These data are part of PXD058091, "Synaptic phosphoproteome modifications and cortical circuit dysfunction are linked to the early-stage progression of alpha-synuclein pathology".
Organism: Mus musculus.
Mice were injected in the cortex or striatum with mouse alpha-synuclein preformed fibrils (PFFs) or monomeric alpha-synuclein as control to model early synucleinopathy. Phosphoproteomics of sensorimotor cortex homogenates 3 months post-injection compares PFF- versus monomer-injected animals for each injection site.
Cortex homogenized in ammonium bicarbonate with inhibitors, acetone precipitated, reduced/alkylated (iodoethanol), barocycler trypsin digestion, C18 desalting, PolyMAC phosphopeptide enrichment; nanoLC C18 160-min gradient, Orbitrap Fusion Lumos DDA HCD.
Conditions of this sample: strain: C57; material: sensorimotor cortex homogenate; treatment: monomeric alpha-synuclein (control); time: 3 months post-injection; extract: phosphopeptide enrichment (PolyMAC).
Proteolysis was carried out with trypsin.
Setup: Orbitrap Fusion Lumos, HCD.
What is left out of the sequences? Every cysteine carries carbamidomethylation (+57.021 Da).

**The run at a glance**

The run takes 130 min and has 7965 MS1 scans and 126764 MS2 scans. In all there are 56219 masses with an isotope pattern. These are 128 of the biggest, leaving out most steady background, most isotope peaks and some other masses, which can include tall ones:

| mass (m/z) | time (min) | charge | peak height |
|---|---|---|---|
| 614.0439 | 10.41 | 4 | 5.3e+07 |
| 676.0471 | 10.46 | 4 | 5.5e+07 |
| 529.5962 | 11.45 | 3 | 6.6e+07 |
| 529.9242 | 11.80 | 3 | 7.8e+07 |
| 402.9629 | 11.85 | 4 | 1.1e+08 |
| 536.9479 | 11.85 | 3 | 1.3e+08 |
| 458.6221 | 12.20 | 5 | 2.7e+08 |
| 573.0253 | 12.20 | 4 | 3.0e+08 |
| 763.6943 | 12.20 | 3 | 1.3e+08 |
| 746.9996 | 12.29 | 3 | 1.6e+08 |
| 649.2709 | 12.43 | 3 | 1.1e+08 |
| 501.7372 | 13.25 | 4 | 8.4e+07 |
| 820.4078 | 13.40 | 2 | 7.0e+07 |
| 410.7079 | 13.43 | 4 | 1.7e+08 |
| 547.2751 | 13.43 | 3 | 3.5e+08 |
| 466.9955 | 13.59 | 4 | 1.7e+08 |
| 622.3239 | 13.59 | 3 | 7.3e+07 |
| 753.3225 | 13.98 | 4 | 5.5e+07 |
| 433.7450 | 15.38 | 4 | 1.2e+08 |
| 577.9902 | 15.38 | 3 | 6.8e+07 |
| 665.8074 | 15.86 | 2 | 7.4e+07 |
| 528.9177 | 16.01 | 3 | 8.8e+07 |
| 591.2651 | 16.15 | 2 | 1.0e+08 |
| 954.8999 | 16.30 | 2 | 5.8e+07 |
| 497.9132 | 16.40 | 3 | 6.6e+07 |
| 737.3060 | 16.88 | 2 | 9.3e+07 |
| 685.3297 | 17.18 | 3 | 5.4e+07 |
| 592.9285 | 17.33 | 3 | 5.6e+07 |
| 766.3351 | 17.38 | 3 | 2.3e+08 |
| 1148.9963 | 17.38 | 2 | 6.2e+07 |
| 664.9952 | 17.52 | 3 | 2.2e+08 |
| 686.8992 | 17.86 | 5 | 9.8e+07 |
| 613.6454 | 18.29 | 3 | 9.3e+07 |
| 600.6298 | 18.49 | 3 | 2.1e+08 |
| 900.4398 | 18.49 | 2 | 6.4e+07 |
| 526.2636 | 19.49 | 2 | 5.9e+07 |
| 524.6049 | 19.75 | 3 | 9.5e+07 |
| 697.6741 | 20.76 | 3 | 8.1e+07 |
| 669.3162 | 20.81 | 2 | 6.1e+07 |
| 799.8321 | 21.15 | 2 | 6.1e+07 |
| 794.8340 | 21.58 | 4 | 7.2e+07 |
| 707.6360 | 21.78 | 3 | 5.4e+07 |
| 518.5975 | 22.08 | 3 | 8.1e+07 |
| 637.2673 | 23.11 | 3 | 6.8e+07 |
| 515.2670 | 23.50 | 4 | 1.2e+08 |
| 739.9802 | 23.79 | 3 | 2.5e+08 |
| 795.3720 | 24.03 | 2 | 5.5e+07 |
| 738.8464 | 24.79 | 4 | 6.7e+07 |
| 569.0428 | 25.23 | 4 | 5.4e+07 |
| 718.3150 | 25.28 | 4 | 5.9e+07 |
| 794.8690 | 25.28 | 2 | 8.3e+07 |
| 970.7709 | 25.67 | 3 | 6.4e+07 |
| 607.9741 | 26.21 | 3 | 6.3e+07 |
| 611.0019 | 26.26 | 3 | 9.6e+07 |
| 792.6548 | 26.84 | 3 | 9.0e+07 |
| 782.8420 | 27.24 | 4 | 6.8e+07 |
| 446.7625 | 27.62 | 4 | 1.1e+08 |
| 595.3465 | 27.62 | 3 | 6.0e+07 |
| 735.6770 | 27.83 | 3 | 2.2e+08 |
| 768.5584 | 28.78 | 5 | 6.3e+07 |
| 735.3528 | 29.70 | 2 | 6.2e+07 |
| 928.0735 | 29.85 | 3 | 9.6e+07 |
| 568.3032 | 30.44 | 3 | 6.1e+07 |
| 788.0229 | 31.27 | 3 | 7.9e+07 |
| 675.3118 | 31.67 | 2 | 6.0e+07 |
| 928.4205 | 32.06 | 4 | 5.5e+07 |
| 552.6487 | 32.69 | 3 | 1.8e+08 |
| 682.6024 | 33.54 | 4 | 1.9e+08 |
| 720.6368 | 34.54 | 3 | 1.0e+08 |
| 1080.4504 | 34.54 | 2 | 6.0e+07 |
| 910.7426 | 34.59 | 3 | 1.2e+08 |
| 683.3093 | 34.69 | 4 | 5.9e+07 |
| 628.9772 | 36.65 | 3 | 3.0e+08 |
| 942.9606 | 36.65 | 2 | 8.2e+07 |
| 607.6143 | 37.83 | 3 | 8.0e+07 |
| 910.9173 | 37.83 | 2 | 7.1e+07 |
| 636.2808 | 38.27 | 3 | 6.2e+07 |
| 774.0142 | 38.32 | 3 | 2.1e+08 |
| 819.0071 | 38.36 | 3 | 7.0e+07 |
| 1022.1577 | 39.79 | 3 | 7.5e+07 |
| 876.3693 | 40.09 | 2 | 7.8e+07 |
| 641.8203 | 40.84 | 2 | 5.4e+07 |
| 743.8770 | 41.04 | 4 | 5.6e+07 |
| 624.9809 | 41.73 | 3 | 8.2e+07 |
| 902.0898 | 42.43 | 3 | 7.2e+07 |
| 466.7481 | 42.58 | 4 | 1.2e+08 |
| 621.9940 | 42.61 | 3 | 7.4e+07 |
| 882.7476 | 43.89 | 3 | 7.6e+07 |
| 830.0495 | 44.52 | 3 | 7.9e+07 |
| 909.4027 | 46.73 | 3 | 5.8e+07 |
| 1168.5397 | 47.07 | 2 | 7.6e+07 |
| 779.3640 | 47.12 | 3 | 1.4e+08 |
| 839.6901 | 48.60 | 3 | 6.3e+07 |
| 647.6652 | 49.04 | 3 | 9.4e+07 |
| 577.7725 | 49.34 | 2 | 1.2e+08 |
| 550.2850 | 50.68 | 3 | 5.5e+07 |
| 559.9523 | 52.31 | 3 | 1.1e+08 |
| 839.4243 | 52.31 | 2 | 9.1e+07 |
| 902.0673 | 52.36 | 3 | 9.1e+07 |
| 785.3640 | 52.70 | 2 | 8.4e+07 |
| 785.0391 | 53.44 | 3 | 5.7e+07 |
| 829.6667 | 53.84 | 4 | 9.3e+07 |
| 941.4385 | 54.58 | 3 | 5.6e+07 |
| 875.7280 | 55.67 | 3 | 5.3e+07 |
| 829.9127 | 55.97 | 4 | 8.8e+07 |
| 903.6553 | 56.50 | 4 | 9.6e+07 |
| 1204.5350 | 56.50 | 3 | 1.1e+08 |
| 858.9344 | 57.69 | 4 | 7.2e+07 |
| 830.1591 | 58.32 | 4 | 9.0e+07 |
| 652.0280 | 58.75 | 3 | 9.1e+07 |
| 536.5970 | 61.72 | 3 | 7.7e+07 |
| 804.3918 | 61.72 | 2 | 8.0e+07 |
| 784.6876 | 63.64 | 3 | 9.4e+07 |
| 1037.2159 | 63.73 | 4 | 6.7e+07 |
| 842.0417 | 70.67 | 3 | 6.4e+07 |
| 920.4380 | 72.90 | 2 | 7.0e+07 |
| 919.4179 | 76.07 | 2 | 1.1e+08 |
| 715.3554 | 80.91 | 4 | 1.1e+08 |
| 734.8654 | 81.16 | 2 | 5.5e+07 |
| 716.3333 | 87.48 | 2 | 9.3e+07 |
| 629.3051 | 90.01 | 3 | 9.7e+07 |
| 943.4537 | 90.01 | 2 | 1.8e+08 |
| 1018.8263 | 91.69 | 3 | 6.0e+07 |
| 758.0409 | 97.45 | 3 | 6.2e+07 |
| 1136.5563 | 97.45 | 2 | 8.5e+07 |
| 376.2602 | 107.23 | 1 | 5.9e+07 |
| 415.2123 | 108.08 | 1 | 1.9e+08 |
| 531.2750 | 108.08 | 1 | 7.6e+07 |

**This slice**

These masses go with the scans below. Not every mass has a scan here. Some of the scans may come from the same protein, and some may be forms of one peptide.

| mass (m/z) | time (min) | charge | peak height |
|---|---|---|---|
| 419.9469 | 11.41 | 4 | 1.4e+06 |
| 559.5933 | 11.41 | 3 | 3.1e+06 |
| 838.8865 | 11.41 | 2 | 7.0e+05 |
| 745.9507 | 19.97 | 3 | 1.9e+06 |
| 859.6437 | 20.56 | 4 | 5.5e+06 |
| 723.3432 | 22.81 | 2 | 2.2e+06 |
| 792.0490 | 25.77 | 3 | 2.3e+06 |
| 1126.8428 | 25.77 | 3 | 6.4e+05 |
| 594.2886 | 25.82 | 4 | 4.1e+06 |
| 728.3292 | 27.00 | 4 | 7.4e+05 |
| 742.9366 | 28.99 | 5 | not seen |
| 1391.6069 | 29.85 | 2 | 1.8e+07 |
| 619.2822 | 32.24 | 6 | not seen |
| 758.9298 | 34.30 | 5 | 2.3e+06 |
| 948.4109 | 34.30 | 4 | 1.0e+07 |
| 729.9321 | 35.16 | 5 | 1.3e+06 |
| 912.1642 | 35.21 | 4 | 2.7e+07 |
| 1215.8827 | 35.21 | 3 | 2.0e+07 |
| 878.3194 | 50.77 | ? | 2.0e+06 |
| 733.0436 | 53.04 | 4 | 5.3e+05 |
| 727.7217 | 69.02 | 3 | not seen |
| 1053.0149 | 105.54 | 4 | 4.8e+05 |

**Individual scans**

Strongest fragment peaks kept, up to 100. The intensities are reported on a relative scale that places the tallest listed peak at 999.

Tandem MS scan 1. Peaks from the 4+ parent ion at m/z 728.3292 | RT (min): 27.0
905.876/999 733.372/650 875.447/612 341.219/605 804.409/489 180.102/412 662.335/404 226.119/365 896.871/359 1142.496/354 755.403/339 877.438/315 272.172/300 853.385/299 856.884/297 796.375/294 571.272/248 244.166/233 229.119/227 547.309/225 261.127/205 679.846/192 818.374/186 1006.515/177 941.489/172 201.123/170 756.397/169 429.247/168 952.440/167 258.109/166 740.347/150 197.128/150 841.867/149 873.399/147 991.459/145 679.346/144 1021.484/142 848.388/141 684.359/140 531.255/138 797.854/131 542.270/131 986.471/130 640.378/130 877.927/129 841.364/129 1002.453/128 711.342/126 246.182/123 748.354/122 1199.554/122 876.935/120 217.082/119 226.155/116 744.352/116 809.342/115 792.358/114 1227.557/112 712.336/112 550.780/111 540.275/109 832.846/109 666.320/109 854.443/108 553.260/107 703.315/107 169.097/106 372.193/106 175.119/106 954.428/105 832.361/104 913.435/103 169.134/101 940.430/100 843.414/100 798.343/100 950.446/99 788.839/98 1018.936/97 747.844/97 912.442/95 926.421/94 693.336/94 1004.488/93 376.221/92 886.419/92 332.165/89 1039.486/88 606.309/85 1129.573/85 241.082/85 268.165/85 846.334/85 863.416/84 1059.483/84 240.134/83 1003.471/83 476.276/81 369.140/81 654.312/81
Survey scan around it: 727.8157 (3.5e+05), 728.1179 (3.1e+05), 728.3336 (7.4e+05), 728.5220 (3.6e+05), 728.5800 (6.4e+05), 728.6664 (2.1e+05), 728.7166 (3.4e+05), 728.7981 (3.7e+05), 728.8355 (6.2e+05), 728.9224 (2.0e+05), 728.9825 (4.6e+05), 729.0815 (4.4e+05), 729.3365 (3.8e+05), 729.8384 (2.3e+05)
Peak annotations: 246.182 -> y2 +VK; 476.276 -> y4 +TE; 547.309 -> y5 +A; 662.335 -> y6 +D; 733.372 -> y7 +A; 804.409 -> y8 +A; 875.447 -> y9 +A; 550.780 -> y11++ +PQ; 926.421 -> y17++; 744.352 -> b8; 873.399 -> b9 +E; 905.876 -> b17++; 986.471 -> y10-NH3; 542.270 -> y11-NH3++; 877.438 -> y17-H3PO4++; 1142.496 -> b12-H3PO4; 788.839 -> b15-H2O++; 792.358 -> b16-H3PO4++; 832.846 -> b16-NH3++; 856.884 -> b17-H3PO4++; 896.871 -> b17-H2O++; 258.109 -> AEG internal; 571.272 -> PKESE internal
Candidates, best first: {"KAEGAGTEEEGT(ph)PKESEPQAAADATEVK": "good, 85%", "KAEGAGTEEEGTPKES(ph)EPQAAADATEVK": "speculative, 15%"}

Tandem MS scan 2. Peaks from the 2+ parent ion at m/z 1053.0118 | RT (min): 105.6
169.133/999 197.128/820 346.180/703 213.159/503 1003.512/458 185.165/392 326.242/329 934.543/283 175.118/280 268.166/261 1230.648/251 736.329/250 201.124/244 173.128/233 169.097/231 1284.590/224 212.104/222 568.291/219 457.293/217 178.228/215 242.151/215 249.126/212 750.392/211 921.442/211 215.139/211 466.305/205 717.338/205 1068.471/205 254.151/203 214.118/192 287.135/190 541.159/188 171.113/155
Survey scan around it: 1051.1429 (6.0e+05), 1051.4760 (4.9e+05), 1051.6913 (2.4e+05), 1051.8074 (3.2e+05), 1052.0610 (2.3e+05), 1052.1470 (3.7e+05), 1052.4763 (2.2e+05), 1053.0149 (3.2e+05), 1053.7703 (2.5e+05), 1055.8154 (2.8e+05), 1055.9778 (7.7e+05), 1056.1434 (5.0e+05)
Peak annotations: none
Candidates, best first: unknown

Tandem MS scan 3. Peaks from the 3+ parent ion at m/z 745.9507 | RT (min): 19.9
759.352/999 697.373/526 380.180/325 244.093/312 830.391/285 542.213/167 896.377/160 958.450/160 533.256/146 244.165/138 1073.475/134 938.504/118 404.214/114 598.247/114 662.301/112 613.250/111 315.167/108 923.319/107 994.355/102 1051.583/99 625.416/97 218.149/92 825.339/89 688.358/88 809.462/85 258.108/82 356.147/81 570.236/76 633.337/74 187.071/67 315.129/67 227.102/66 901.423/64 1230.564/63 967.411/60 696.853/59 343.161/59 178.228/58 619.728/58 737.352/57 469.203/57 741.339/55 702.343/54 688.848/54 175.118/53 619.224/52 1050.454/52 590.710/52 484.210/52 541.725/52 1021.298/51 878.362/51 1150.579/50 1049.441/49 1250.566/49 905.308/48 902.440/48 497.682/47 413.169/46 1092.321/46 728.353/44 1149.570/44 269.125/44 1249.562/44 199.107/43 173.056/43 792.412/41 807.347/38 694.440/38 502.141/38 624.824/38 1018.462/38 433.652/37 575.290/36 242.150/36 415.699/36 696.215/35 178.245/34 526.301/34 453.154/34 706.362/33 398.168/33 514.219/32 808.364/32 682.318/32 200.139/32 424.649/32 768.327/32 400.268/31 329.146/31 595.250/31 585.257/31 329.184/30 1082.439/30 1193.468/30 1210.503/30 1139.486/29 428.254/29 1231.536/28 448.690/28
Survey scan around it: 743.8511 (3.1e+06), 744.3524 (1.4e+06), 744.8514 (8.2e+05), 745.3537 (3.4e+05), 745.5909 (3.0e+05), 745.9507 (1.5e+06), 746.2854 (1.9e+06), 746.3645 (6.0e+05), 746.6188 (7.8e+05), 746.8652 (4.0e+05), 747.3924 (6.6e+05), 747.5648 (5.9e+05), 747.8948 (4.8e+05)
Peak annotations: 218.149 -> y2 +AK; 404.214 -> y4 +GE; 533.256 -> y5 +E; 662.301 -> y6 +E; 759.352 -> y7 +P; 380.180 -> y7++; 830.391 -> y8 +A; 415.699 -> y8++; 901.423 -> y9 +A; 958.450 -> y10 +G; 1073.475 -> y11 +D; 258.108 -> b3 +AGE; 329.146 -> b4 +A; 1021.298 -> b10; 1092.321 -> b11 +A; 200.139 -> y2-H2O; 329.184 -> y3-H2O; 741.339 -> y7-H2O; 398.168 -> b5-H3PO4; 469.203 -> b6-H3PO4; 598.247 -> b7-H3PO4; 923.319 -> b10-H3PO4; 994.355 -> b11-H3PO4; 244.093 -> ADG internal; 315.129 -> GAAD internal; 356.147 -> PEE internal; 413.169 -> PEEG internal; 542.213 -> PEEGE internal; 613.250 -> PEEGEA internal
Candidates, best first: {"AGEAS(ph)AES(ph)TGAADGAAPEEGEAK": "fair, 65%", "AGEAS(ph)AEST(ph)GAADGAAPEEGEAK": "speculative, 30%"}

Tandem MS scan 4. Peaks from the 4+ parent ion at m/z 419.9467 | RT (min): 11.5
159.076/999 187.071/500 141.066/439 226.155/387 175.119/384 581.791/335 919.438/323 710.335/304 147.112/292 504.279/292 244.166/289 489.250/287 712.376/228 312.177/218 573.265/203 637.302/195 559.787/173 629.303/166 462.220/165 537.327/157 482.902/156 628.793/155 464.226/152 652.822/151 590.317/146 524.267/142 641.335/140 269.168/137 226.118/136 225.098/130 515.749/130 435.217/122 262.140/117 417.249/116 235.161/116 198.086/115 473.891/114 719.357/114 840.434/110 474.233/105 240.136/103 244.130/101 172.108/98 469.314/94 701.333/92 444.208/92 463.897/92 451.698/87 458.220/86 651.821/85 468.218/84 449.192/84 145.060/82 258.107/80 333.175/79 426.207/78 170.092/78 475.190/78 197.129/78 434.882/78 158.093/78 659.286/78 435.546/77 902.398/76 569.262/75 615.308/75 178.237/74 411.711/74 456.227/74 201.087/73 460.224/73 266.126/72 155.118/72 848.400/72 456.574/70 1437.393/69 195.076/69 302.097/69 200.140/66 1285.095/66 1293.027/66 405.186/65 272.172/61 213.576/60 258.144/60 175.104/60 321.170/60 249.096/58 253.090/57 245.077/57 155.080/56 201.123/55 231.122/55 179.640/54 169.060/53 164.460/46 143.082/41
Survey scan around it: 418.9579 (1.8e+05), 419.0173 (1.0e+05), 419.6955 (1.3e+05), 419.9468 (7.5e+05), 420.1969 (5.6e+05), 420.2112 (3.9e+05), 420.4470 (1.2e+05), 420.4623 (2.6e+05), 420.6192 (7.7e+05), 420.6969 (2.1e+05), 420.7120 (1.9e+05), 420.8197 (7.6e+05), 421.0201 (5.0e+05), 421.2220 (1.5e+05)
Peak annotations: 147.112 -> y1 +K; 262.140 -> y2 +D; 333.175 -> y3 +A; 462.220 -> y4 +E; 590.317 -> y5 +K; 719.357 -> y6 +E; 848.400 -> y7 +E; 919.438 -> y8 +A; 460.224 -> y8++; 524.267 -> y9++ +K; 559.787 -> y10++ +A; 652.822 -> y12++ +GE; 435.546 -> y12+++; 710.335 -> y13++ +D; 473.891 -> y13+++; 187.071 -> b2 +DA; 258.107 -> b3 +A; 244.130 -> y2-H2O; 444.208 -> y4-H2O; 902.398 -> y8-NH3; 515.749 -> y9-NH3++; 615.308 -> y11-H2O++; 169.060 -> b2-H2O; 159.076 -> a2; 302.097 -> DGE internal
Candidates, best first: {"DAADGEAKAEEKEADK": "firm, 99%"}

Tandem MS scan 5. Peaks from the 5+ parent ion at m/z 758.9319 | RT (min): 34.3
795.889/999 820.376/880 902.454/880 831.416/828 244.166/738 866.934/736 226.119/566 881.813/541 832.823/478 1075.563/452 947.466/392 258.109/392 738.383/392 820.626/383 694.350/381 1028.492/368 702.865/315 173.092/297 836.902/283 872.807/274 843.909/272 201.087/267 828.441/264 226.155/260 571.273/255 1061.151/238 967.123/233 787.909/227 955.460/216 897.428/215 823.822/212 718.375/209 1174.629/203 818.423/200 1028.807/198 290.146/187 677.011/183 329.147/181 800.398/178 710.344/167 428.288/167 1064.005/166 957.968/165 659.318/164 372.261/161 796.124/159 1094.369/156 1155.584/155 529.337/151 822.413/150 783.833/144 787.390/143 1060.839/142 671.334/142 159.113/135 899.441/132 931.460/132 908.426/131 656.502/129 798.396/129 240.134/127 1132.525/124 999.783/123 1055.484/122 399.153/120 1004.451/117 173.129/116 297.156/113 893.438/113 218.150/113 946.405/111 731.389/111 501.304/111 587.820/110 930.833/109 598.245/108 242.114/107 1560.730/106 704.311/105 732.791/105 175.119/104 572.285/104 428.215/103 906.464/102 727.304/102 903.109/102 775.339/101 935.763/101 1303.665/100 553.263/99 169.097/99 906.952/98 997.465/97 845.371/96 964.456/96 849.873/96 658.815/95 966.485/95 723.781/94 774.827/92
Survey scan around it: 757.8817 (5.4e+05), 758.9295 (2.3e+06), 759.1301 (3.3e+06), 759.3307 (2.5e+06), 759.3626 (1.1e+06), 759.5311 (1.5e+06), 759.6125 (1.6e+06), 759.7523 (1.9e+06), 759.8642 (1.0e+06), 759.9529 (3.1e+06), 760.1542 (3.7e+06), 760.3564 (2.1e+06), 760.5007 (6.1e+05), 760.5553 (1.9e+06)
Peak annotations: 244.166 -> y2 +PK; 372.261 -> y3 +K; 501.304 -> y4 +E; 731.389 -> y6 +TE; 818.423 -> y7 +S; 947.466 -> y8 +E; 1075.563 -> y9 +K; 1174.629 -> y10 +V; 587.820 -> y10++; 1303.665 -> y11 +E; 702.865 -> y12++ +T; 738.383 -> y13++ +A; 795.889 -> y14++ +D; 831.416 -> y15++ +A; 866.934 -> y16++ +A; 902.454 -> y17++ +A; 966.485 -> y18++ +Q; 677.011 -> y19+++ +P; 201.087 -> b2 +AE; 258.109 -> b3 +G; 329.147 -> b4 +A; 881.813 -> b16++; 226.155 -> y2-H2O; 694.350 -> y12-NH3++; 787.390 -> y14-NH3++; 822.413 -> y15-H2O++; 957.968 -> y18-NH3++; 598.245 -> b7-H3PO4; 1094.369 -> b11-H3PO4; 832.823 -> b16-H3PO4++; 872.807 -> b16-H2O++; 173.092 -> a2; 226.119 -> PQ internal; 297.156 -> PQA internal; 571.273 -> PKESE internal
Candidates, best first: {"AEGAGT(ph)EEEGT(ph)PKESEPQAAADATEVKESTEEKPK": "fair, 70%", "AEGAGTEEEGT(ph)PKES(ph)EPQAAADATEVKESTEEKPK": "speculative, 20%", "AEGAGT(ph)EEEGTPKES(ph)EPQAAADATEVKESTEEKPK": "speculative, 10%"}

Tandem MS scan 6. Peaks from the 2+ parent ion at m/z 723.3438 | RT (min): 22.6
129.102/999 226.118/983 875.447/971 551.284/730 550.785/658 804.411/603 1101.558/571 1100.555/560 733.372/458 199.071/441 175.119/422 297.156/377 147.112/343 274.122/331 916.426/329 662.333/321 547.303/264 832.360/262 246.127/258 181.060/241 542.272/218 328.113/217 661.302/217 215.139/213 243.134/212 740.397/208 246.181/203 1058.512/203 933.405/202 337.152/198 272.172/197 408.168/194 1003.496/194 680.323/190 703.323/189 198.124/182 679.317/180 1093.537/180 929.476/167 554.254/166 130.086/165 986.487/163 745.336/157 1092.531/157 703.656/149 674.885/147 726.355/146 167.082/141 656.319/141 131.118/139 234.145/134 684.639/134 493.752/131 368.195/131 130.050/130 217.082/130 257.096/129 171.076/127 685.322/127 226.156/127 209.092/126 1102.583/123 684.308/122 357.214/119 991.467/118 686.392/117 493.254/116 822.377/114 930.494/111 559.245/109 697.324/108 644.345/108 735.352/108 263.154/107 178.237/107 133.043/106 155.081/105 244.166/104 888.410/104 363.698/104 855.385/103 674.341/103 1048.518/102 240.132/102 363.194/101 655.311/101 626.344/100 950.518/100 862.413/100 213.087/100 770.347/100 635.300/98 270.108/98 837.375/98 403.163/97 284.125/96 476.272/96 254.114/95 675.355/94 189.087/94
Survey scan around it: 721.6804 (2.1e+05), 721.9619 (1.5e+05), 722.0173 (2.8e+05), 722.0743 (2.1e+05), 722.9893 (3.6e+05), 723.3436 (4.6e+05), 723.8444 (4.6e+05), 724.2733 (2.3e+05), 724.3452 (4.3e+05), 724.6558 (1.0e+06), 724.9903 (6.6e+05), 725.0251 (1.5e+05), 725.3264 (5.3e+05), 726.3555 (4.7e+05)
Relative to scan 1, the neutral mass is about 1464.61 Da lighter. The peaks in common include that scan's y2, y4, y5, y6, y7, y8, y9 and y11++.
Peak annotations: 147.112 -> y1 +K; 246.181 -> y2 +V; 476.272 -> y4 +TE; 547.303 -> y5 +A; 662.333 -> y6 +D; 733.372 -> y7 +A; 804.411 -> y8 +A; 875.447 -> y9 +A; 1003.496 -> y10 +Q; 1100.555 -> y11 +P; 550.785 -> y11++; 217.082 -> b2 +ES; 129.102 -> y1-H2O; 130.086 -> y1-NH3; 357.214 -> y3-H2O; 986.487 -> y10-NH3; 493.254 -> y10-H2O++; 542.272 -> y11-NH3++; 199.071 -> b2-H2O; 328.113 -> b3-H2O; 189.087 -> a2; 297.156 -> PQA internal; 368.195 -> PQAA internal; 554.254 -> PQAAAD internal; 493.752 -> y10-H2O++ 13C; 551.284 -> y11++ 13C; 1101.558 -> y11 13C
Candidates, best first: {"ESEPQAAADATEVK": "firm, 99%"}

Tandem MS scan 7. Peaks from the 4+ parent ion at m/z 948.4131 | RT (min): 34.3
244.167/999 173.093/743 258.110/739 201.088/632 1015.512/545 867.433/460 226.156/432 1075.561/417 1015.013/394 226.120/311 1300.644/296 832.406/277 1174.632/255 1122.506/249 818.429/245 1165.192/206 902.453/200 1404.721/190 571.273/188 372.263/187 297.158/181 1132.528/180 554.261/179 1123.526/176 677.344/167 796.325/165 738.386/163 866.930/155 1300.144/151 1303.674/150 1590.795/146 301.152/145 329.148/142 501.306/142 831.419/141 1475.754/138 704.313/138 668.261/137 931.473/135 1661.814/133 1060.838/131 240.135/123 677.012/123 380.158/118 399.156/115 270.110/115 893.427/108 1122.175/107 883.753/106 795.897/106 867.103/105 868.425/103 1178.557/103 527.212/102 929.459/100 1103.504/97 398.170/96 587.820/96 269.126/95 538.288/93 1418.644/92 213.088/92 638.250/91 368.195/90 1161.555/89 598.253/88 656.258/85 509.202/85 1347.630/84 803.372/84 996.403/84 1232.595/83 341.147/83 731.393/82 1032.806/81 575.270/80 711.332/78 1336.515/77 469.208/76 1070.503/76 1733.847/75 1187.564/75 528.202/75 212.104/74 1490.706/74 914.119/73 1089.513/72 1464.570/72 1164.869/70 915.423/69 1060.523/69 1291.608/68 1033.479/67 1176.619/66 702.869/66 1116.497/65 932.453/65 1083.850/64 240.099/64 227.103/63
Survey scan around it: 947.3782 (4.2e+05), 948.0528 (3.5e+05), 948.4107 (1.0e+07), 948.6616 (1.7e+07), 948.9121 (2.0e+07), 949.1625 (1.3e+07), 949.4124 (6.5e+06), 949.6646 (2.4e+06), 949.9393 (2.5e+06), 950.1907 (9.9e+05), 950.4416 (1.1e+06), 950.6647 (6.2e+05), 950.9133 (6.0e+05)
Peak annotations: 244.167 -> y2 +PK; 372.263 -> y3 +K; 501.306 -> y4 +E; 731.393 -> y6 +TE; 818.429 -> y7 +S; 1075.561 -> y9 +KE; 538.288 -> y9++; 1174.632 -> y10 +V; 587.820 -> y10++; 1303.674 -> y11 +E; 1404.721 -> y12 +T; 702.869 -> y12++; 1475.754 -> y13 +A; 738.386 -> y13++; 1590.795 -> y14 +D; 795.897 -> y14++; 1661.814 -> y15 +A; 831.419 -> y15++; 866.930 -> y16++ +A; 902.453 -> y17++ +A; 1015.013 -> y19++ +PQ; 677.012 -> y19+++; 1187.564 -> y22++ +ESE; 1300.144 -> y24++ +PK; 867.103 -> y24+++; 201.088 -> b2 +AE; 258.110 -> b3 +G; 329.148 -> b4 +A; 226.156 -> y2-H2O; 929.459 -> y8-H2O; 1178.557 -> y22-H2O++; 240.099 -> b3-H2O; 469.208 -> b6-H3PO4; 598.253 -> b7-H3PO4; 173.093 -> a2; 301.152 -> a4; 226.120 -> PQ internal; 227.103 -> EP internal; 297.158 -> PQA internal; 368.195 -> PQAA internal; 554.261 -> PQAAAD internal; 571.273 -> PKESE internal; 677.344 -> y19+++ 13C; 1015.512 -> y19++ 13C; 1300.644 -> y24++ 13C
Candidates, best first: {"AEGAGT(ph)EEEGT(ph)PKESEPQAAADATEVKESTEEKPK": "fair, 70%", "AEGAGTEEEGT(ph)PKES(ph)EPQAAADATEVKESTEEKPK": "speculative, 25%", "AEGAGT(ph)EEEGTPKES(ph)EPQAAADATEVKESTEEKPK": "speculative, 5%"}

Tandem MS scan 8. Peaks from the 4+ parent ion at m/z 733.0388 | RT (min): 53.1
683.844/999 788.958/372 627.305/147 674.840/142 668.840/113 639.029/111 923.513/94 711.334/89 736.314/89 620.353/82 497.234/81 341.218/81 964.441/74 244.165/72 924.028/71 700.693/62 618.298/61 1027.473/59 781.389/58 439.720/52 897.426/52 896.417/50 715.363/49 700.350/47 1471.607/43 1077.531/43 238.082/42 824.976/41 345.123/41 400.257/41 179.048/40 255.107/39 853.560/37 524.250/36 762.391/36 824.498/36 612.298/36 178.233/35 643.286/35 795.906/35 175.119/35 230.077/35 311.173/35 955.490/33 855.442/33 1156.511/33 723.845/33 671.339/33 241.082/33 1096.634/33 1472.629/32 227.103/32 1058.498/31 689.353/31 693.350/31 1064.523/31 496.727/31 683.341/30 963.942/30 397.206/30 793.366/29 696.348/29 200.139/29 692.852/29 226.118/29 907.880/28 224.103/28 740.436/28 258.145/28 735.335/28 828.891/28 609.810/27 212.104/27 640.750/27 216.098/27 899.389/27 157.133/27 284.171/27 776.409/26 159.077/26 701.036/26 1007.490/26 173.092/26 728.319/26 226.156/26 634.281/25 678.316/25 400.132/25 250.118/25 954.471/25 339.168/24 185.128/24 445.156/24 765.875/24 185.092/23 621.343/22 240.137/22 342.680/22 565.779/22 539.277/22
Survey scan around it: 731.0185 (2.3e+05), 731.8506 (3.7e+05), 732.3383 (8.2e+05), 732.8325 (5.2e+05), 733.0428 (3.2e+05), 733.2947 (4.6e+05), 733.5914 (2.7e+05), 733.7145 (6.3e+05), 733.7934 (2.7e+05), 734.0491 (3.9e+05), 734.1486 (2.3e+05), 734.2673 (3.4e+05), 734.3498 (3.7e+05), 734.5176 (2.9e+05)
Peak annotations: 284.171 -> y2 +HK; 781.389 -> y7; 896.417 -> y8 +D; 1027.473 -> y9 +M; 1156.511 -> y10 +E; 643.286 -> y11++ +E; 1471.607 -> y13 +GE; 736.314 -> y13++; 907.880 -> y16++ +DN(deam)I; 634.281 -> y11-H2O++; 897.426 -> y8 13C
Candidates, best first: {"M(ox)NCS(ph)PTSQIDN(deam)IGEEEMDASTTHHK": "tentative, 60%", "M(ox)N(deam)CS(ph)PTSQIDNIGEEEMDASTTHHK": "speculative, 5%"}

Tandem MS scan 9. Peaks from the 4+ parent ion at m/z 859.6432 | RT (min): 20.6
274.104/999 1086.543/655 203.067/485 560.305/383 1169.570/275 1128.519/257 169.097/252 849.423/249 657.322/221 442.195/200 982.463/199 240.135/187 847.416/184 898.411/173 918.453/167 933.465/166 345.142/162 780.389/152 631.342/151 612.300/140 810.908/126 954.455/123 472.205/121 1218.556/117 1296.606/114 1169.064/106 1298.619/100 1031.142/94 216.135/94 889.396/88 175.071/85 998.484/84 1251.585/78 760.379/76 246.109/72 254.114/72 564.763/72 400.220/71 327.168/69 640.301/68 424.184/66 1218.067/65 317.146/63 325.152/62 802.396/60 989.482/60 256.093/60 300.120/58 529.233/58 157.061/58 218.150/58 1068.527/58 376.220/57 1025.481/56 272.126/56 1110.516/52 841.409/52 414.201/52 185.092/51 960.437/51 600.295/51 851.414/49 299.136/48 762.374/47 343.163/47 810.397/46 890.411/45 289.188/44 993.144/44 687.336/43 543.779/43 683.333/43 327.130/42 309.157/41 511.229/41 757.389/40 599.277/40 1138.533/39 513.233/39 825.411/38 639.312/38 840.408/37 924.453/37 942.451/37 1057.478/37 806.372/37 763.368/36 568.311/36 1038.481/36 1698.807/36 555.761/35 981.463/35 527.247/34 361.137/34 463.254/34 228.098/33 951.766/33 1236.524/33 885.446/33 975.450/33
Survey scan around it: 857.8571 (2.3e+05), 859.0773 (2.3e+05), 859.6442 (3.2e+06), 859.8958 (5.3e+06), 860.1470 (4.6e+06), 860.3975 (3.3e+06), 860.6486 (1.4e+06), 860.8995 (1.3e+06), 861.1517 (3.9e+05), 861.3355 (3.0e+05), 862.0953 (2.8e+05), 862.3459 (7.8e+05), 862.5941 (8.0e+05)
Peak annotations: 218.150 -> y2 +AK; 289.188 -> y3 +A; 376.220 -> y4 +S; 463.254 -> y5 +S; 560.305 -> y6 +P; 631.342 -> y7 +A; 760.379 -> y8 +E; 847.416 -> y9 +S; 918.453 -> y10 +A; 989.482 -> y11 +A; 1086.543 -> y12 +P; 543.779 -> y12++; 806.372 -> y16++; 898.411 -> y18++ +PS; 599.277 -> y18+++; 982.463 -> y20++ +PA; 1218.067 -> y25++; 1031.142 -> y32+++; 203.067 -> b2 +SD; 274.104 -> b3 +A; 345.142 -> b4 +A; 442.195 -> b5 +P; 513.233 -> b6 +A; 1068.527 -> y12-H2O; 1169.570 -> y13-H3PO4; 1298.619 -> y14-H3PO4; 757.389 -> y16-H3PO4++; 849.423 -> y18-H3PO4++; 889.396 -> y18-H2O++; 933.465 -> y20-H3PO4++; 1169.064 -> y25-H3PO4++; 256.093 -> b3-H2O; 327.130 -> b4-H2O; 424.184 -> b5-H2O; 175.071 -> a2; 246.109 -> a3; 317.146 -> a4; 414.201 -> a5; 169.097 -> AP internal; 185.092 -> PS internal; 216.135 -> SK internal; 240.135 -> AAP internal; 254.114 -> PSS-H2O internal; 272.126 -> PSS internal; 327.168 -> PAAS internal; 343.163 -> PSSA internal; 361.137 -> ASDS internal; 400.220 -> SKPS internal; 472.205 -> PSSAE internal; 527.247 -> PAASEA internal; 568.311 -> PAPSSK internal
Candidates, best first: {"SDAAPAASDSKPSSAEPAPSSKET(ph)PAASEAPSSAAK": "fair, 70%", "SDAAPAASDSKPSSAEPAPSS(ph)KETPAASEAPSSAAK": "speculative, 25%"}

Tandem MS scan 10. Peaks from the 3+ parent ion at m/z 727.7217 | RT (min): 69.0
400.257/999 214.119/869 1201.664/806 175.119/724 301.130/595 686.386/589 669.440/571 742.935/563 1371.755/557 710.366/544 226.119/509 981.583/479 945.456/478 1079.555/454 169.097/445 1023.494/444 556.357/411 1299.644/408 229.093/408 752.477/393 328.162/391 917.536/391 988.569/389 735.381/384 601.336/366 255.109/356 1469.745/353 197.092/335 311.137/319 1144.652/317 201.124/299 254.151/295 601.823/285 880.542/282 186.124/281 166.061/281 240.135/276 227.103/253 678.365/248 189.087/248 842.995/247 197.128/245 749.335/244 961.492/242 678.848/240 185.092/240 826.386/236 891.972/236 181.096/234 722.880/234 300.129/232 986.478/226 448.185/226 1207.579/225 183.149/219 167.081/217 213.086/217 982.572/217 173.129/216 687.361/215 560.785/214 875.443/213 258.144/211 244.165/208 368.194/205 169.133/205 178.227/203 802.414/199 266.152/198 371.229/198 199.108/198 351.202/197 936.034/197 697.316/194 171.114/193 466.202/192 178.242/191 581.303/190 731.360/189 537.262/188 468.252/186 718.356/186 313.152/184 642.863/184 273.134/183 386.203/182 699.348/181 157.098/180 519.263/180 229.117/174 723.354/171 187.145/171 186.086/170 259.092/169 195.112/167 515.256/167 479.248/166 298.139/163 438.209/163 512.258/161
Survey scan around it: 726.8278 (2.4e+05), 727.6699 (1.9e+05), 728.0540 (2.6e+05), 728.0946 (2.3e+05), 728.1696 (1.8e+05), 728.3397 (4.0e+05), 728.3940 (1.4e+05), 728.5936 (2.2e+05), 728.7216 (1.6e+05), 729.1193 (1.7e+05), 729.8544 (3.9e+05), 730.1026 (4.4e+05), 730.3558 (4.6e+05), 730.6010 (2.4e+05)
Peak annotations: 400.257 -> y4; 556.357 -> y5 +R; 669.440 -> y6 +L; 1079.555 -> y9 +TQT(ph); 1299.644 -> y11 +GY; 1469.745 -> y13 +GL; 735.381 -> y13++; 891.972 -> y16++ +SLI; 214.119 -> b2 +VN; 328.162 -> b3 +N; 752.477 -> y7-H3PO4; 880.542 -> y8-H3PO4; 961.492 -> y8-NH3; 981.583 -> y9-H3PO4; 1144.652 -> y10-H3PO4; 1201.664 -> y11-H3PO4; 601.336 -> y11-H3PO4++; 1371.755 -> y13-H3PO4; 686.386 -> y13-H3PO4++; 742.935 -> y14-H3PO4++; 842.995 -> y16-H3PO4++; 197.092 -> b2-NH3; 311.137 -> b3-NH3; 581.303 -> b6-H2O; 186.124 -> a2; 254.151 -> PGV internal; 300.129 -> NNA internal; 371.229 -> SLIG internal; 386.203 -> NASL internal
Candidates, best first: {"VNNASLIGLGYTQT(ph)LRPGVK": "firm, 99%"}

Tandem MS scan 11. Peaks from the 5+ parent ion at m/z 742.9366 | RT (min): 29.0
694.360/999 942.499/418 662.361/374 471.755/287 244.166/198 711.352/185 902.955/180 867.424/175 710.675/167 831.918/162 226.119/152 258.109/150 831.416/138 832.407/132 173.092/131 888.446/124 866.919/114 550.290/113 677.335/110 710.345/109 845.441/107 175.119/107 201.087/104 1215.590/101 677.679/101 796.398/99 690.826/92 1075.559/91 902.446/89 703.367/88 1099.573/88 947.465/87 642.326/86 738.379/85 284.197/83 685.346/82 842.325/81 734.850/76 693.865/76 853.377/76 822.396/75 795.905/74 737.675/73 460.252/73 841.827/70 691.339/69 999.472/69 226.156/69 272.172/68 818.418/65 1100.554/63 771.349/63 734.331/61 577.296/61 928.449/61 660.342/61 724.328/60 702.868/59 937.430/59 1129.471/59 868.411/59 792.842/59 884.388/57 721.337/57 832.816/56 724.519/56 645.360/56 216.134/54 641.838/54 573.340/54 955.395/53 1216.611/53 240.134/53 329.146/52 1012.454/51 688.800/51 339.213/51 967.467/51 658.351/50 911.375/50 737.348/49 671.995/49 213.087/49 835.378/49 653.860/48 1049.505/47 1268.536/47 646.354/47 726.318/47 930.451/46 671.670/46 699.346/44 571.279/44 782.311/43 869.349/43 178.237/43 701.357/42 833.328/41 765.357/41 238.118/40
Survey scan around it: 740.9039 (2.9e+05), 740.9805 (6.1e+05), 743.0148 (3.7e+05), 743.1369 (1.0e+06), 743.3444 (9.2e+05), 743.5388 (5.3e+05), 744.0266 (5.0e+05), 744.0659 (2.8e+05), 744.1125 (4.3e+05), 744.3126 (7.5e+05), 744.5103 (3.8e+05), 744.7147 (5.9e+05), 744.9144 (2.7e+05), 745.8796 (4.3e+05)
Peak annotations: 244.166 -> y2 +PK; 818.418 -> y7; 947.465 -> y8 +E; 1075.559 -> y9 +K; 702.868 -> y12++ +TEV; 738.379 -> y13++ +A; 795.905 -> y14++ +D; 831.416 -> y15++ +A; 866.919 -> y16++ +A; 902.446 -> y17++ +A; 201.087 -> b2 +AE; 258.109 -> b3 +G; 329.146 -> b4 +A; 841.827 -> b16++; 226.156 -> y2-H2O; 930.451 -> y8-NH3; 693.865 -> y12-H2O++; 694.360 -> y12-NH3++; 822.396 -> y15-H2O++; 792.842 -> b16-H3PO4++; 832.816 -> b16-H2O++; 173.092 -> a2; 703.367 -> y12++ 13C; 831.918 -> y15++ 13C; 842.325 -> b16++ 13C; 867.424 -> y16++ 13C; 902.955 -> y17++ 13C
Candidates, best first: {"AEGAGTEEEGT(ph)PKESEPQAAADATEVKESTEEKPK": "tentative, 55%", "AEGAGTEEEGTPKES(ph)EPQAAADATEVKESTEEKPK": "speculative, 15%", "AEGAGT(ph)EEEGTPKESEPQAAADATEVKESTEEKPK": "speculative, 15%"}

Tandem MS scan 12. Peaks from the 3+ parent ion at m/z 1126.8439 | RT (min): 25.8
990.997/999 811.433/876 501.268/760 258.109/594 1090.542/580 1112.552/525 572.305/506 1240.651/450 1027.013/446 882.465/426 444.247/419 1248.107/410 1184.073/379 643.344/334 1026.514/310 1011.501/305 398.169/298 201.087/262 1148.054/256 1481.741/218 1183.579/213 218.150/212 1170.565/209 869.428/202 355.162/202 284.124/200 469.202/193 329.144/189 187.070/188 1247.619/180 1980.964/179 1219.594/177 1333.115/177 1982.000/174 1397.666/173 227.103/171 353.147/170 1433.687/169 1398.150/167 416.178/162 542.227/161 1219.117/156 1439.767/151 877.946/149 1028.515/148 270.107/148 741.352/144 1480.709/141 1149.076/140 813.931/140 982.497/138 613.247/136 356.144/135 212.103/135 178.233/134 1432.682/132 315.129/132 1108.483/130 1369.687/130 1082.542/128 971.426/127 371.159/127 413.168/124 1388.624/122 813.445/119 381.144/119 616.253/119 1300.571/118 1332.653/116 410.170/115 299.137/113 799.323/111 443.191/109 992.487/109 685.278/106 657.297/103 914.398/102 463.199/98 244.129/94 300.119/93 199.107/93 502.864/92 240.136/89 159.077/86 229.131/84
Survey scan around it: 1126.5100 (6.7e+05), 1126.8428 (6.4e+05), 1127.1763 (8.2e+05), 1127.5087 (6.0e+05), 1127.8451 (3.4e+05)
Peak annotations: 218.150 -> y2 +AK; 444.247 -> y4 +PE; 501.268 -> y5 +G; 572.305 -> y6 +A; 643.344 -> y7 +A; 811.433 -> y9 +PA; 882.465 -> y10 +A; 1011.501 -> y11 +E; 1112.552 -> y12 +T; 1240.651 -> y13 +K; 1439.767 -> y15 +AK; 877.946 -> y18++ +EGE; 1980.964 -> y20 +PE; 990.997 -> y20++; 1026.514 -> y21++ +A; 1090.542 -> y23++ +GA; 1148.054 -> y24++ +D; 1183.579 -> y25++ +A; 1247.619 -> y27++ +GA; 258.109 -> b3 +AGE; 329.144 -> b4 +A; 416.178 -> b5 +S; 616.253 -> b7 +AE; 869.428 -> y18-NH3++; 982.497 -> y20-NH3++; 1332.653 -> y29-H3PO4++; 1432.682 -> y31-H3PO4++; 398.169 -> b5-H2O; 469.202 -> b6-H2O; 685.278 -> b8-H3PO4; 914.398 -> b11-H3PO4; 159.077 -> AS internal; 187.070 -> GE internal; 199.107 -> PE-CO internal; 201.087 -> EA internal; 227.103 -> PE internal; 240.136 -> AAP internal; 284.124 -> GPE internal; 315.129 -> GAAD internal; 355.162 -> AGPE internal; 356.144 -> PEE internal; 413.168 -> PEEG internal; 613.247 -> PEEGEA internal; 1027.013 -> y21++ 13C; 1184.073 -> y25++ 13C
Candidates, best first: {"AGEASAES(ph)TGAADGAAPEEGEAKKTEAPAAAGPEAK via the M+1 peak": "fair, 65%", "AGEASAEST(ph)GAADGAAPEEGEAKKTEAPAAAGPEAK via the M+1 peak": "speculative, 35%"}

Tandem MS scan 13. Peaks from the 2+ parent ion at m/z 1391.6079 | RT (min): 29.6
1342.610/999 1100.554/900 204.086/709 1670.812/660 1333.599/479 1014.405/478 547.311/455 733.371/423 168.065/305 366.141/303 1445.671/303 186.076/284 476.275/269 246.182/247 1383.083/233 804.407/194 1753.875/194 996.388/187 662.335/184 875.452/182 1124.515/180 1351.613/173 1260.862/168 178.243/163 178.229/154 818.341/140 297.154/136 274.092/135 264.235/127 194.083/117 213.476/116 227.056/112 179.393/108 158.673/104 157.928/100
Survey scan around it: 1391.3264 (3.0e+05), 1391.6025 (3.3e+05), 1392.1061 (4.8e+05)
Against scan 1, this peptide measures about 128.09 Da lighter. The peaks in common include scan 1's y2, y4, y5, y6, y7, y8 and y9.
Peak annotations: 246.182 -> y2 +VK; 476.275 -> y4 +TE; 547.311 -> y5 +A; 662.335 -> y6 +D; 733.371 -> y7 +A; 804.407 -> y8 +A; 875.452 -> y9 +A; 1100.554 -> y11 +PQ; 1445.671 -> y14 +ESE; 1670.812 -> y16 +PK; 1753.875 -> y17-H3PO4; 1014.405 -> b11-H3PO4; 1342.610 -> precursor-H3PO4++; 1383.083 -> precursor-NH3++; 297.154 -> PQA internal
Candidates, best first: {"AEGAGTEEEGT(ph)PKESEPQAAADATEVK": "fair, 80%", "AEGAGT(ph)EEEGTPKESEPQAAADATEVK": "speculative, 10%"}

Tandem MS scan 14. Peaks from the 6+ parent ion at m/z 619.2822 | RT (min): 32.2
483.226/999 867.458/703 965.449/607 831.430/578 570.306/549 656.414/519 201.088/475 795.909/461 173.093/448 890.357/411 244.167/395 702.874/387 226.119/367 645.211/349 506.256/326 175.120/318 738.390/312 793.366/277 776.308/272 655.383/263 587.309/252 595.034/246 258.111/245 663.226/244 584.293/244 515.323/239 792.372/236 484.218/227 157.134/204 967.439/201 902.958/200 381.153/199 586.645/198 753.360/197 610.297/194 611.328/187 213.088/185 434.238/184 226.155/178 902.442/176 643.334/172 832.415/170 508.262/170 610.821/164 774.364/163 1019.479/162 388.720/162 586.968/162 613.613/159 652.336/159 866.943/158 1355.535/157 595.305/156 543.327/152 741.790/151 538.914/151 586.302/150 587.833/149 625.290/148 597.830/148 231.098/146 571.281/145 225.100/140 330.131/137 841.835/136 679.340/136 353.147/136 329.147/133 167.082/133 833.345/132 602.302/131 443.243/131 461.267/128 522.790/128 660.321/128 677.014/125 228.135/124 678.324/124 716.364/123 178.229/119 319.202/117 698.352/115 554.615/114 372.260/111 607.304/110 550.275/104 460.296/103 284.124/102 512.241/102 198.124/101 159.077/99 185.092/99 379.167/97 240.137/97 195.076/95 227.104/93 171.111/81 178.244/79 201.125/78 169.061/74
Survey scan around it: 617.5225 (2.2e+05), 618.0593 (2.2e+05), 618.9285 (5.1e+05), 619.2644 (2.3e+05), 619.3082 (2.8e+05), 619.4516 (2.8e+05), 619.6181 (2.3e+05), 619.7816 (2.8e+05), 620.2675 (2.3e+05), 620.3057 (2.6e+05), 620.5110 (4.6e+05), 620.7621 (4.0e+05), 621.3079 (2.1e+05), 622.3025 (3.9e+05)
Peak annotations: 244.167 -> y2 +PK; 372.260 -> y3 +K; 587.833 -> y10++; 652.336 -> y11++ +E; 702.874 -> y12++ +T; 738.390 -> y13++ +A; 795.909 -> y14++ +D; 831.430 -> y15++ +A; 554.615 -> y15+++; 866.943 -> y16++ +A; 902.442 -> y17++ +A; 677.014 -> y19+++ +PQ; 201.088 -> b2 +AE; 258.111 -> b3 +G; 329.147 -> b4 +A; 841.835 -> b16++; 890.357 -> b17++ +P; 226.155 -> y2-H2O; 643.334 -> y11-H2O++; 173.093 -> a2; 571.281 -> PKESE internal
Candidates, best first: {"AEGAGTEEEGT(ph)PKESEPQAAADATEVKESTEEKPK": "tentative, 50%", "AEGAGT(ph)EEEGTPKESEPQAAADATEVKESTEEKPK": "speculative, 20%", "AEGAGTEEEGTPKES(ph)EPQAAADATEVKESTEEKPK": "speculative, 15%"}

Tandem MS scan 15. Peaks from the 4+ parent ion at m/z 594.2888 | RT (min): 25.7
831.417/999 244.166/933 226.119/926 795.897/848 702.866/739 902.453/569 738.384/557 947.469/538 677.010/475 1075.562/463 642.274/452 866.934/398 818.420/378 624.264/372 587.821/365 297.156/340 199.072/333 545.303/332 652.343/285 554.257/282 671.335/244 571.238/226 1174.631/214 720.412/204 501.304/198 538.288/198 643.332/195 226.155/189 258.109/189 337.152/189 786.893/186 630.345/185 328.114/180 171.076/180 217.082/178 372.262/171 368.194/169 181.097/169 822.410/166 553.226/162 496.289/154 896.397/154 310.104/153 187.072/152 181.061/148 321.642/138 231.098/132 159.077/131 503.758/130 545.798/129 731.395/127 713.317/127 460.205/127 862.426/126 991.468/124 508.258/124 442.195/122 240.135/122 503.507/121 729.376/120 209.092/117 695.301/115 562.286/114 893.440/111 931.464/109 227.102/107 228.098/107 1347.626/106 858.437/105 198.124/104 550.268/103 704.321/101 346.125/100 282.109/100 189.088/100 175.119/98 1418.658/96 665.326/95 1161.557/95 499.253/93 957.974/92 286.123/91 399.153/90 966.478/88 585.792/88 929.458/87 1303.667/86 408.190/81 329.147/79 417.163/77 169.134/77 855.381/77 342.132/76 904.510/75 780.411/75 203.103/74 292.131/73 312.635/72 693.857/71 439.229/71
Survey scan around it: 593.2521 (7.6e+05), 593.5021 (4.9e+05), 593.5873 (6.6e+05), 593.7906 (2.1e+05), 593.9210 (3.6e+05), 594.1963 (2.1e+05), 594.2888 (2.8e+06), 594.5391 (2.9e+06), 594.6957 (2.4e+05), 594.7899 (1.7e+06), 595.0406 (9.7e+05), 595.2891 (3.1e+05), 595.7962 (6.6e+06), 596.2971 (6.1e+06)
Compared with scan 6, this peptide measures about 928.45 Da heavier. The peaks in common include that scan's b2. Shifted by that mass: that scan's y1 to 1075.562 (y9 here), y2 to 1174.631 (y10 here).
Peak annotations: 244.166 -> y2 +PK; 372.262 -> y3 +K; 501.304 -> y4 +E; 630.345 -> y5 +E; 731.395 -> y6 +T; 818.420 -> y7 +S; 947.469 -> y8 +E; 1075.562 -> y9 +K; 538.288 -> y9++; 1174.631 -> y10 +V; 587.821 -> y10++; 1303.667 -> y11 +E; 652.343 -> y11++; 702.866 -> y12++ +T; 738.384 -> y13++ +A; 795.897 -> y14++ +D; 831.417 -> y15++ +A; 866.934 -> y16++ +A; 902.453 -> y17++ +A; 966.478 -> y18++ +Q; 677.010 -> y19+++ +P; 217.082 -> b2 +ES; 346.125 -> b3 +E; 571.238 -> b5 +PQ; 642.274 -> b6 +A; 713.317 -> b7 +A; 226.155 -> y2-H2O; 929.458 -> y8-H2O; 643.332 -> y11-H2O++; 693.857 -> y12-H2O++; 729.376 -> y13-H2O++; 786.893 -> y14-H2O++; 822.410 -> y15-H2O++; 893.440 -> y17-H2O++; 957.974 -> y18-NH3++; 199.072 -> b2-H2O; 328.114 -> b3-H2O; 553.226 -> b5-H2O; 624.264 -> b6-H2O; 695.301 -> b7-H2O; 189.088 -> a2; 159.077 -> AD-CO internal; 187.072 -> AD internal; 198.124 -> PQ-CO internal; 203.103 -> TE-CO internal; 209.092 -> EP-H2O internal; 226.119 -> PQ internal; 227.102 -> EP internal; 231.098 -> TE internal; 258.109 -> AAD internal; 297.156 -> PQA internal; 329.147 -> AAAD internal; 368.194 -> PQAA internal; 417.163 -> DATE internal; 439.229 -> PQAAA internal; 442.195 -> SEPQ internal; 554.257 -> PQAAAD internal
Candidates, best first: {"ESEPQAAADATEVKESTEEKPK": "firm, 99%"}

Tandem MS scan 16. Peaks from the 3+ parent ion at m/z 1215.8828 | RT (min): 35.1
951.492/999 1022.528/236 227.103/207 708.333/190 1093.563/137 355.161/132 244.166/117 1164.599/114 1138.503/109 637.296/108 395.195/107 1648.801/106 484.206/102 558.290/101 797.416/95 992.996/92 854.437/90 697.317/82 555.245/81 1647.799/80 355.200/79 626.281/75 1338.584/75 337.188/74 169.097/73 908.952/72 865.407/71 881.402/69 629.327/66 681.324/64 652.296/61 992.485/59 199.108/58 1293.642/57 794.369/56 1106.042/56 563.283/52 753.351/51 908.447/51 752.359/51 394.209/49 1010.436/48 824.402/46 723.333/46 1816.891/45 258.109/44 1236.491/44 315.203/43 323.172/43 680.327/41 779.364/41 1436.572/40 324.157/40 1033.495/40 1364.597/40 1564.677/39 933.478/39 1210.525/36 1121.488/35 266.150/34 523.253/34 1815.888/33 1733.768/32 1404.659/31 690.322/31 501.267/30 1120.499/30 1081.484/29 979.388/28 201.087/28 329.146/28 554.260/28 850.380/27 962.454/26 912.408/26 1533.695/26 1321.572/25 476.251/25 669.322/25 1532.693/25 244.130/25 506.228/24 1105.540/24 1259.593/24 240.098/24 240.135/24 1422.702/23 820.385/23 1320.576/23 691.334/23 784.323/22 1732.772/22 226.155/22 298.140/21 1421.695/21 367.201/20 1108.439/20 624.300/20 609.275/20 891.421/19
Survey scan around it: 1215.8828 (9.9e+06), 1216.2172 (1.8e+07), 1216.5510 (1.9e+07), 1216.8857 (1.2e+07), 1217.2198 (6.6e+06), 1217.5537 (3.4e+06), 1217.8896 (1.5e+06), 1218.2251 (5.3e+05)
Peak annotations: 244.166 -> y2 +PK; 315.203 -> y3 +A; 501.267 -> y5 +GE; 558.290 -> y6 +G; 629.327 -> y7 +A; 797.416 -> y9 +PA; 854.437 -> y10 +G; 951.492 -> y11 +P; 476.251 -> y11++; 1022.528 -> y12 +A; 1093.563 -> y13 +A; 1164.599 -> y14 +A; 1293.642 -> y15 +E; 1421.695 -> y16 +Q; 1647.799 -> y18 +PE; 824.402 -> y18++; 1815.888 -> y20 +PA; 908.447 -> y20++; 992.485 -> y22++ +PA; 1105.540 -> y24++ +PE; 201.087 -> b2 +AE; 298.140 -> b3 +P; 226.155 -> y2-H2O; 933.478 -> y11-H2O; 624.300 -> b6-H3PO4; 881.402 -> b9-H3PO4; 1081.484 -> b11-H3PO4; 1210.525 -> b12-H3PO4; 1338.584 -> b13-H3PO4; 1564.677 -> b15-H3PO4; 1732.772 -> b17-H3PO4; 169.097 -> PA internal; 199.108 -> EP-CO internal; 227.103 -> EP internal; 240.098 -> EQ-H2O internal; 240.135 -> APA internal; 258.109 -> EQ internal; 266.150 -> PAP internal; 323.172 -> APGP internal; 324.157 -> PEP internal; 329.146 -> QEA internal; 337.188 -> PAPA internal; 355.161 -> EQP internal; 355.200 -> PEK internal; 394.209 -> PGPAA internal; 395.195 -> PEPA internal; 484.206 -> EEQP internal; 523.253 -> PAPEQ internal; 555.245 -> PEQEA internal; 563.283 -> PEPAPA internal; 626.281 -> PEQEAA internal; 652.296 -> PAPEQE internal; 908.952 -> y20++ 13C; 1106.042 -> y24++ 13C; 1422.702 -> y16 13C; 1648.801 -> y18 13C; 1733.768 -> b17-H3PO4 13C; 1816.891 -> y20 13C
Candidates, best first: {"AEPEKS(ph)EGAAEEQPEPAPAPEQEAAAPGPAAGGEAPK": "firm, 99%"}

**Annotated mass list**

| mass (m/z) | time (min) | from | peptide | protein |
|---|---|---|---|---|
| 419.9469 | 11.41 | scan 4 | DAADGEAKAEEKEADK | Basp1 |
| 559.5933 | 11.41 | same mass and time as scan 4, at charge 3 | DAADGEAKAEEKEADK | Basp1 |
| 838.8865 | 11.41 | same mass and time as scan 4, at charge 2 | DAADGEAKAEEKEADK | Basp1 |
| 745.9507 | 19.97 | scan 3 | AGEAS(ph)AES(ph)TGAADGAAPEEGEAK (site uncertain) | Basp1 |
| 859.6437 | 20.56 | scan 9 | SDAAPAASDSKPSSAEPAPSSKET(ph)PAASEAPSSAAK (site uncertain) | Basp1 |
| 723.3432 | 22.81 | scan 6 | ESEPQAAADATEVK | Basp1 |
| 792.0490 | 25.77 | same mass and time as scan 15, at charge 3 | ESEPQAAADATEVKESTEEKPK | Basp1 |
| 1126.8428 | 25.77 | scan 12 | AGEASAES(ph)TGAADGAAPEEGEAKKTEAPAAAGPEAK via the M+1 peak (site uncertain) | Basp1 |
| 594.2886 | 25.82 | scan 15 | ESEPQAAADATEVKESTEEKPK | Basp1 |
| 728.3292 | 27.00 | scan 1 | KAEGAGTEEEGT(ph)PKESEPQAAADATEVK (site uncertain) | Basp1 |
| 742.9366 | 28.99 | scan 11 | AEGAGTEEEGT(ph)PKESEPQAAADATEVKESTEEKPK (site uncertain) | Basp1 |
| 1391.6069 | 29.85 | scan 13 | AEGAGTEEEGT(ph)PKESEPQAAADATEVK (site uncertain) | Basp1 |
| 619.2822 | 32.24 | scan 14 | AEGAGTEEEGT(ph)PKESEPQAAADATEVKESTEEKPK (site uncertain) | Basp1 |
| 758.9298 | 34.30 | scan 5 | AEGAGT(ph)EEEGT(ph)PKESEPQAAADATEVKESTEEKPK (site uncertain) | Basp1 |
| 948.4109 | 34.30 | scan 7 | AEGAGT(ph)EEEGT(ph)PKESEPQAAADATEVKESTEEKPK (site uncertain) | Basp1 |
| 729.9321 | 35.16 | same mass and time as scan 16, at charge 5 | AEPEKS(ph)EGAAEEQPEPAPAPEQEAAAPGPAAGGEAPK | Basp1 |
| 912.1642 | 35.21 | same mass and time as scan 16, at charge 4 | AEPEKS(ph)EGAAEEQPEPAPAPEQEAAAPGPAAGGEAPK | Basp1 |
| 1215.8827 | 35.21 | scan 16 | AEPEKS(ph)EGAAEEQPEPAPAPEQEAAAPGPAAGGEAPK | Basp1 |
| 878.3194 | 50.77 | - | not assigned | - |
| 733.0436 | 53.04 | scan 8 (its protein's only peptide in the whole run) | M(ox)NCS(ph)PTSQIDN(deam)IGEEEMDASTTHHK (uncertain) | Akt3, if the peptide is right (rests on one peptide) |
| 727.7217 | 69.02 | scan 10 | VNNASLIGLGYTQT(ph)LRPGVK | Vdac3 |
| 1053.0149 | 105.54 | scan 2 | not assigned | - |

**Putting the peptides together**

- Scans 1, 3, 4, 5, 6, 7, 9, 11, 12, 13, 14, 15 and 16: 10 peptides of Brain acid soluble protein 1 (Basp1, Q91XV3). These scans cover residues 25-76 and 87-195 of its 226 residues.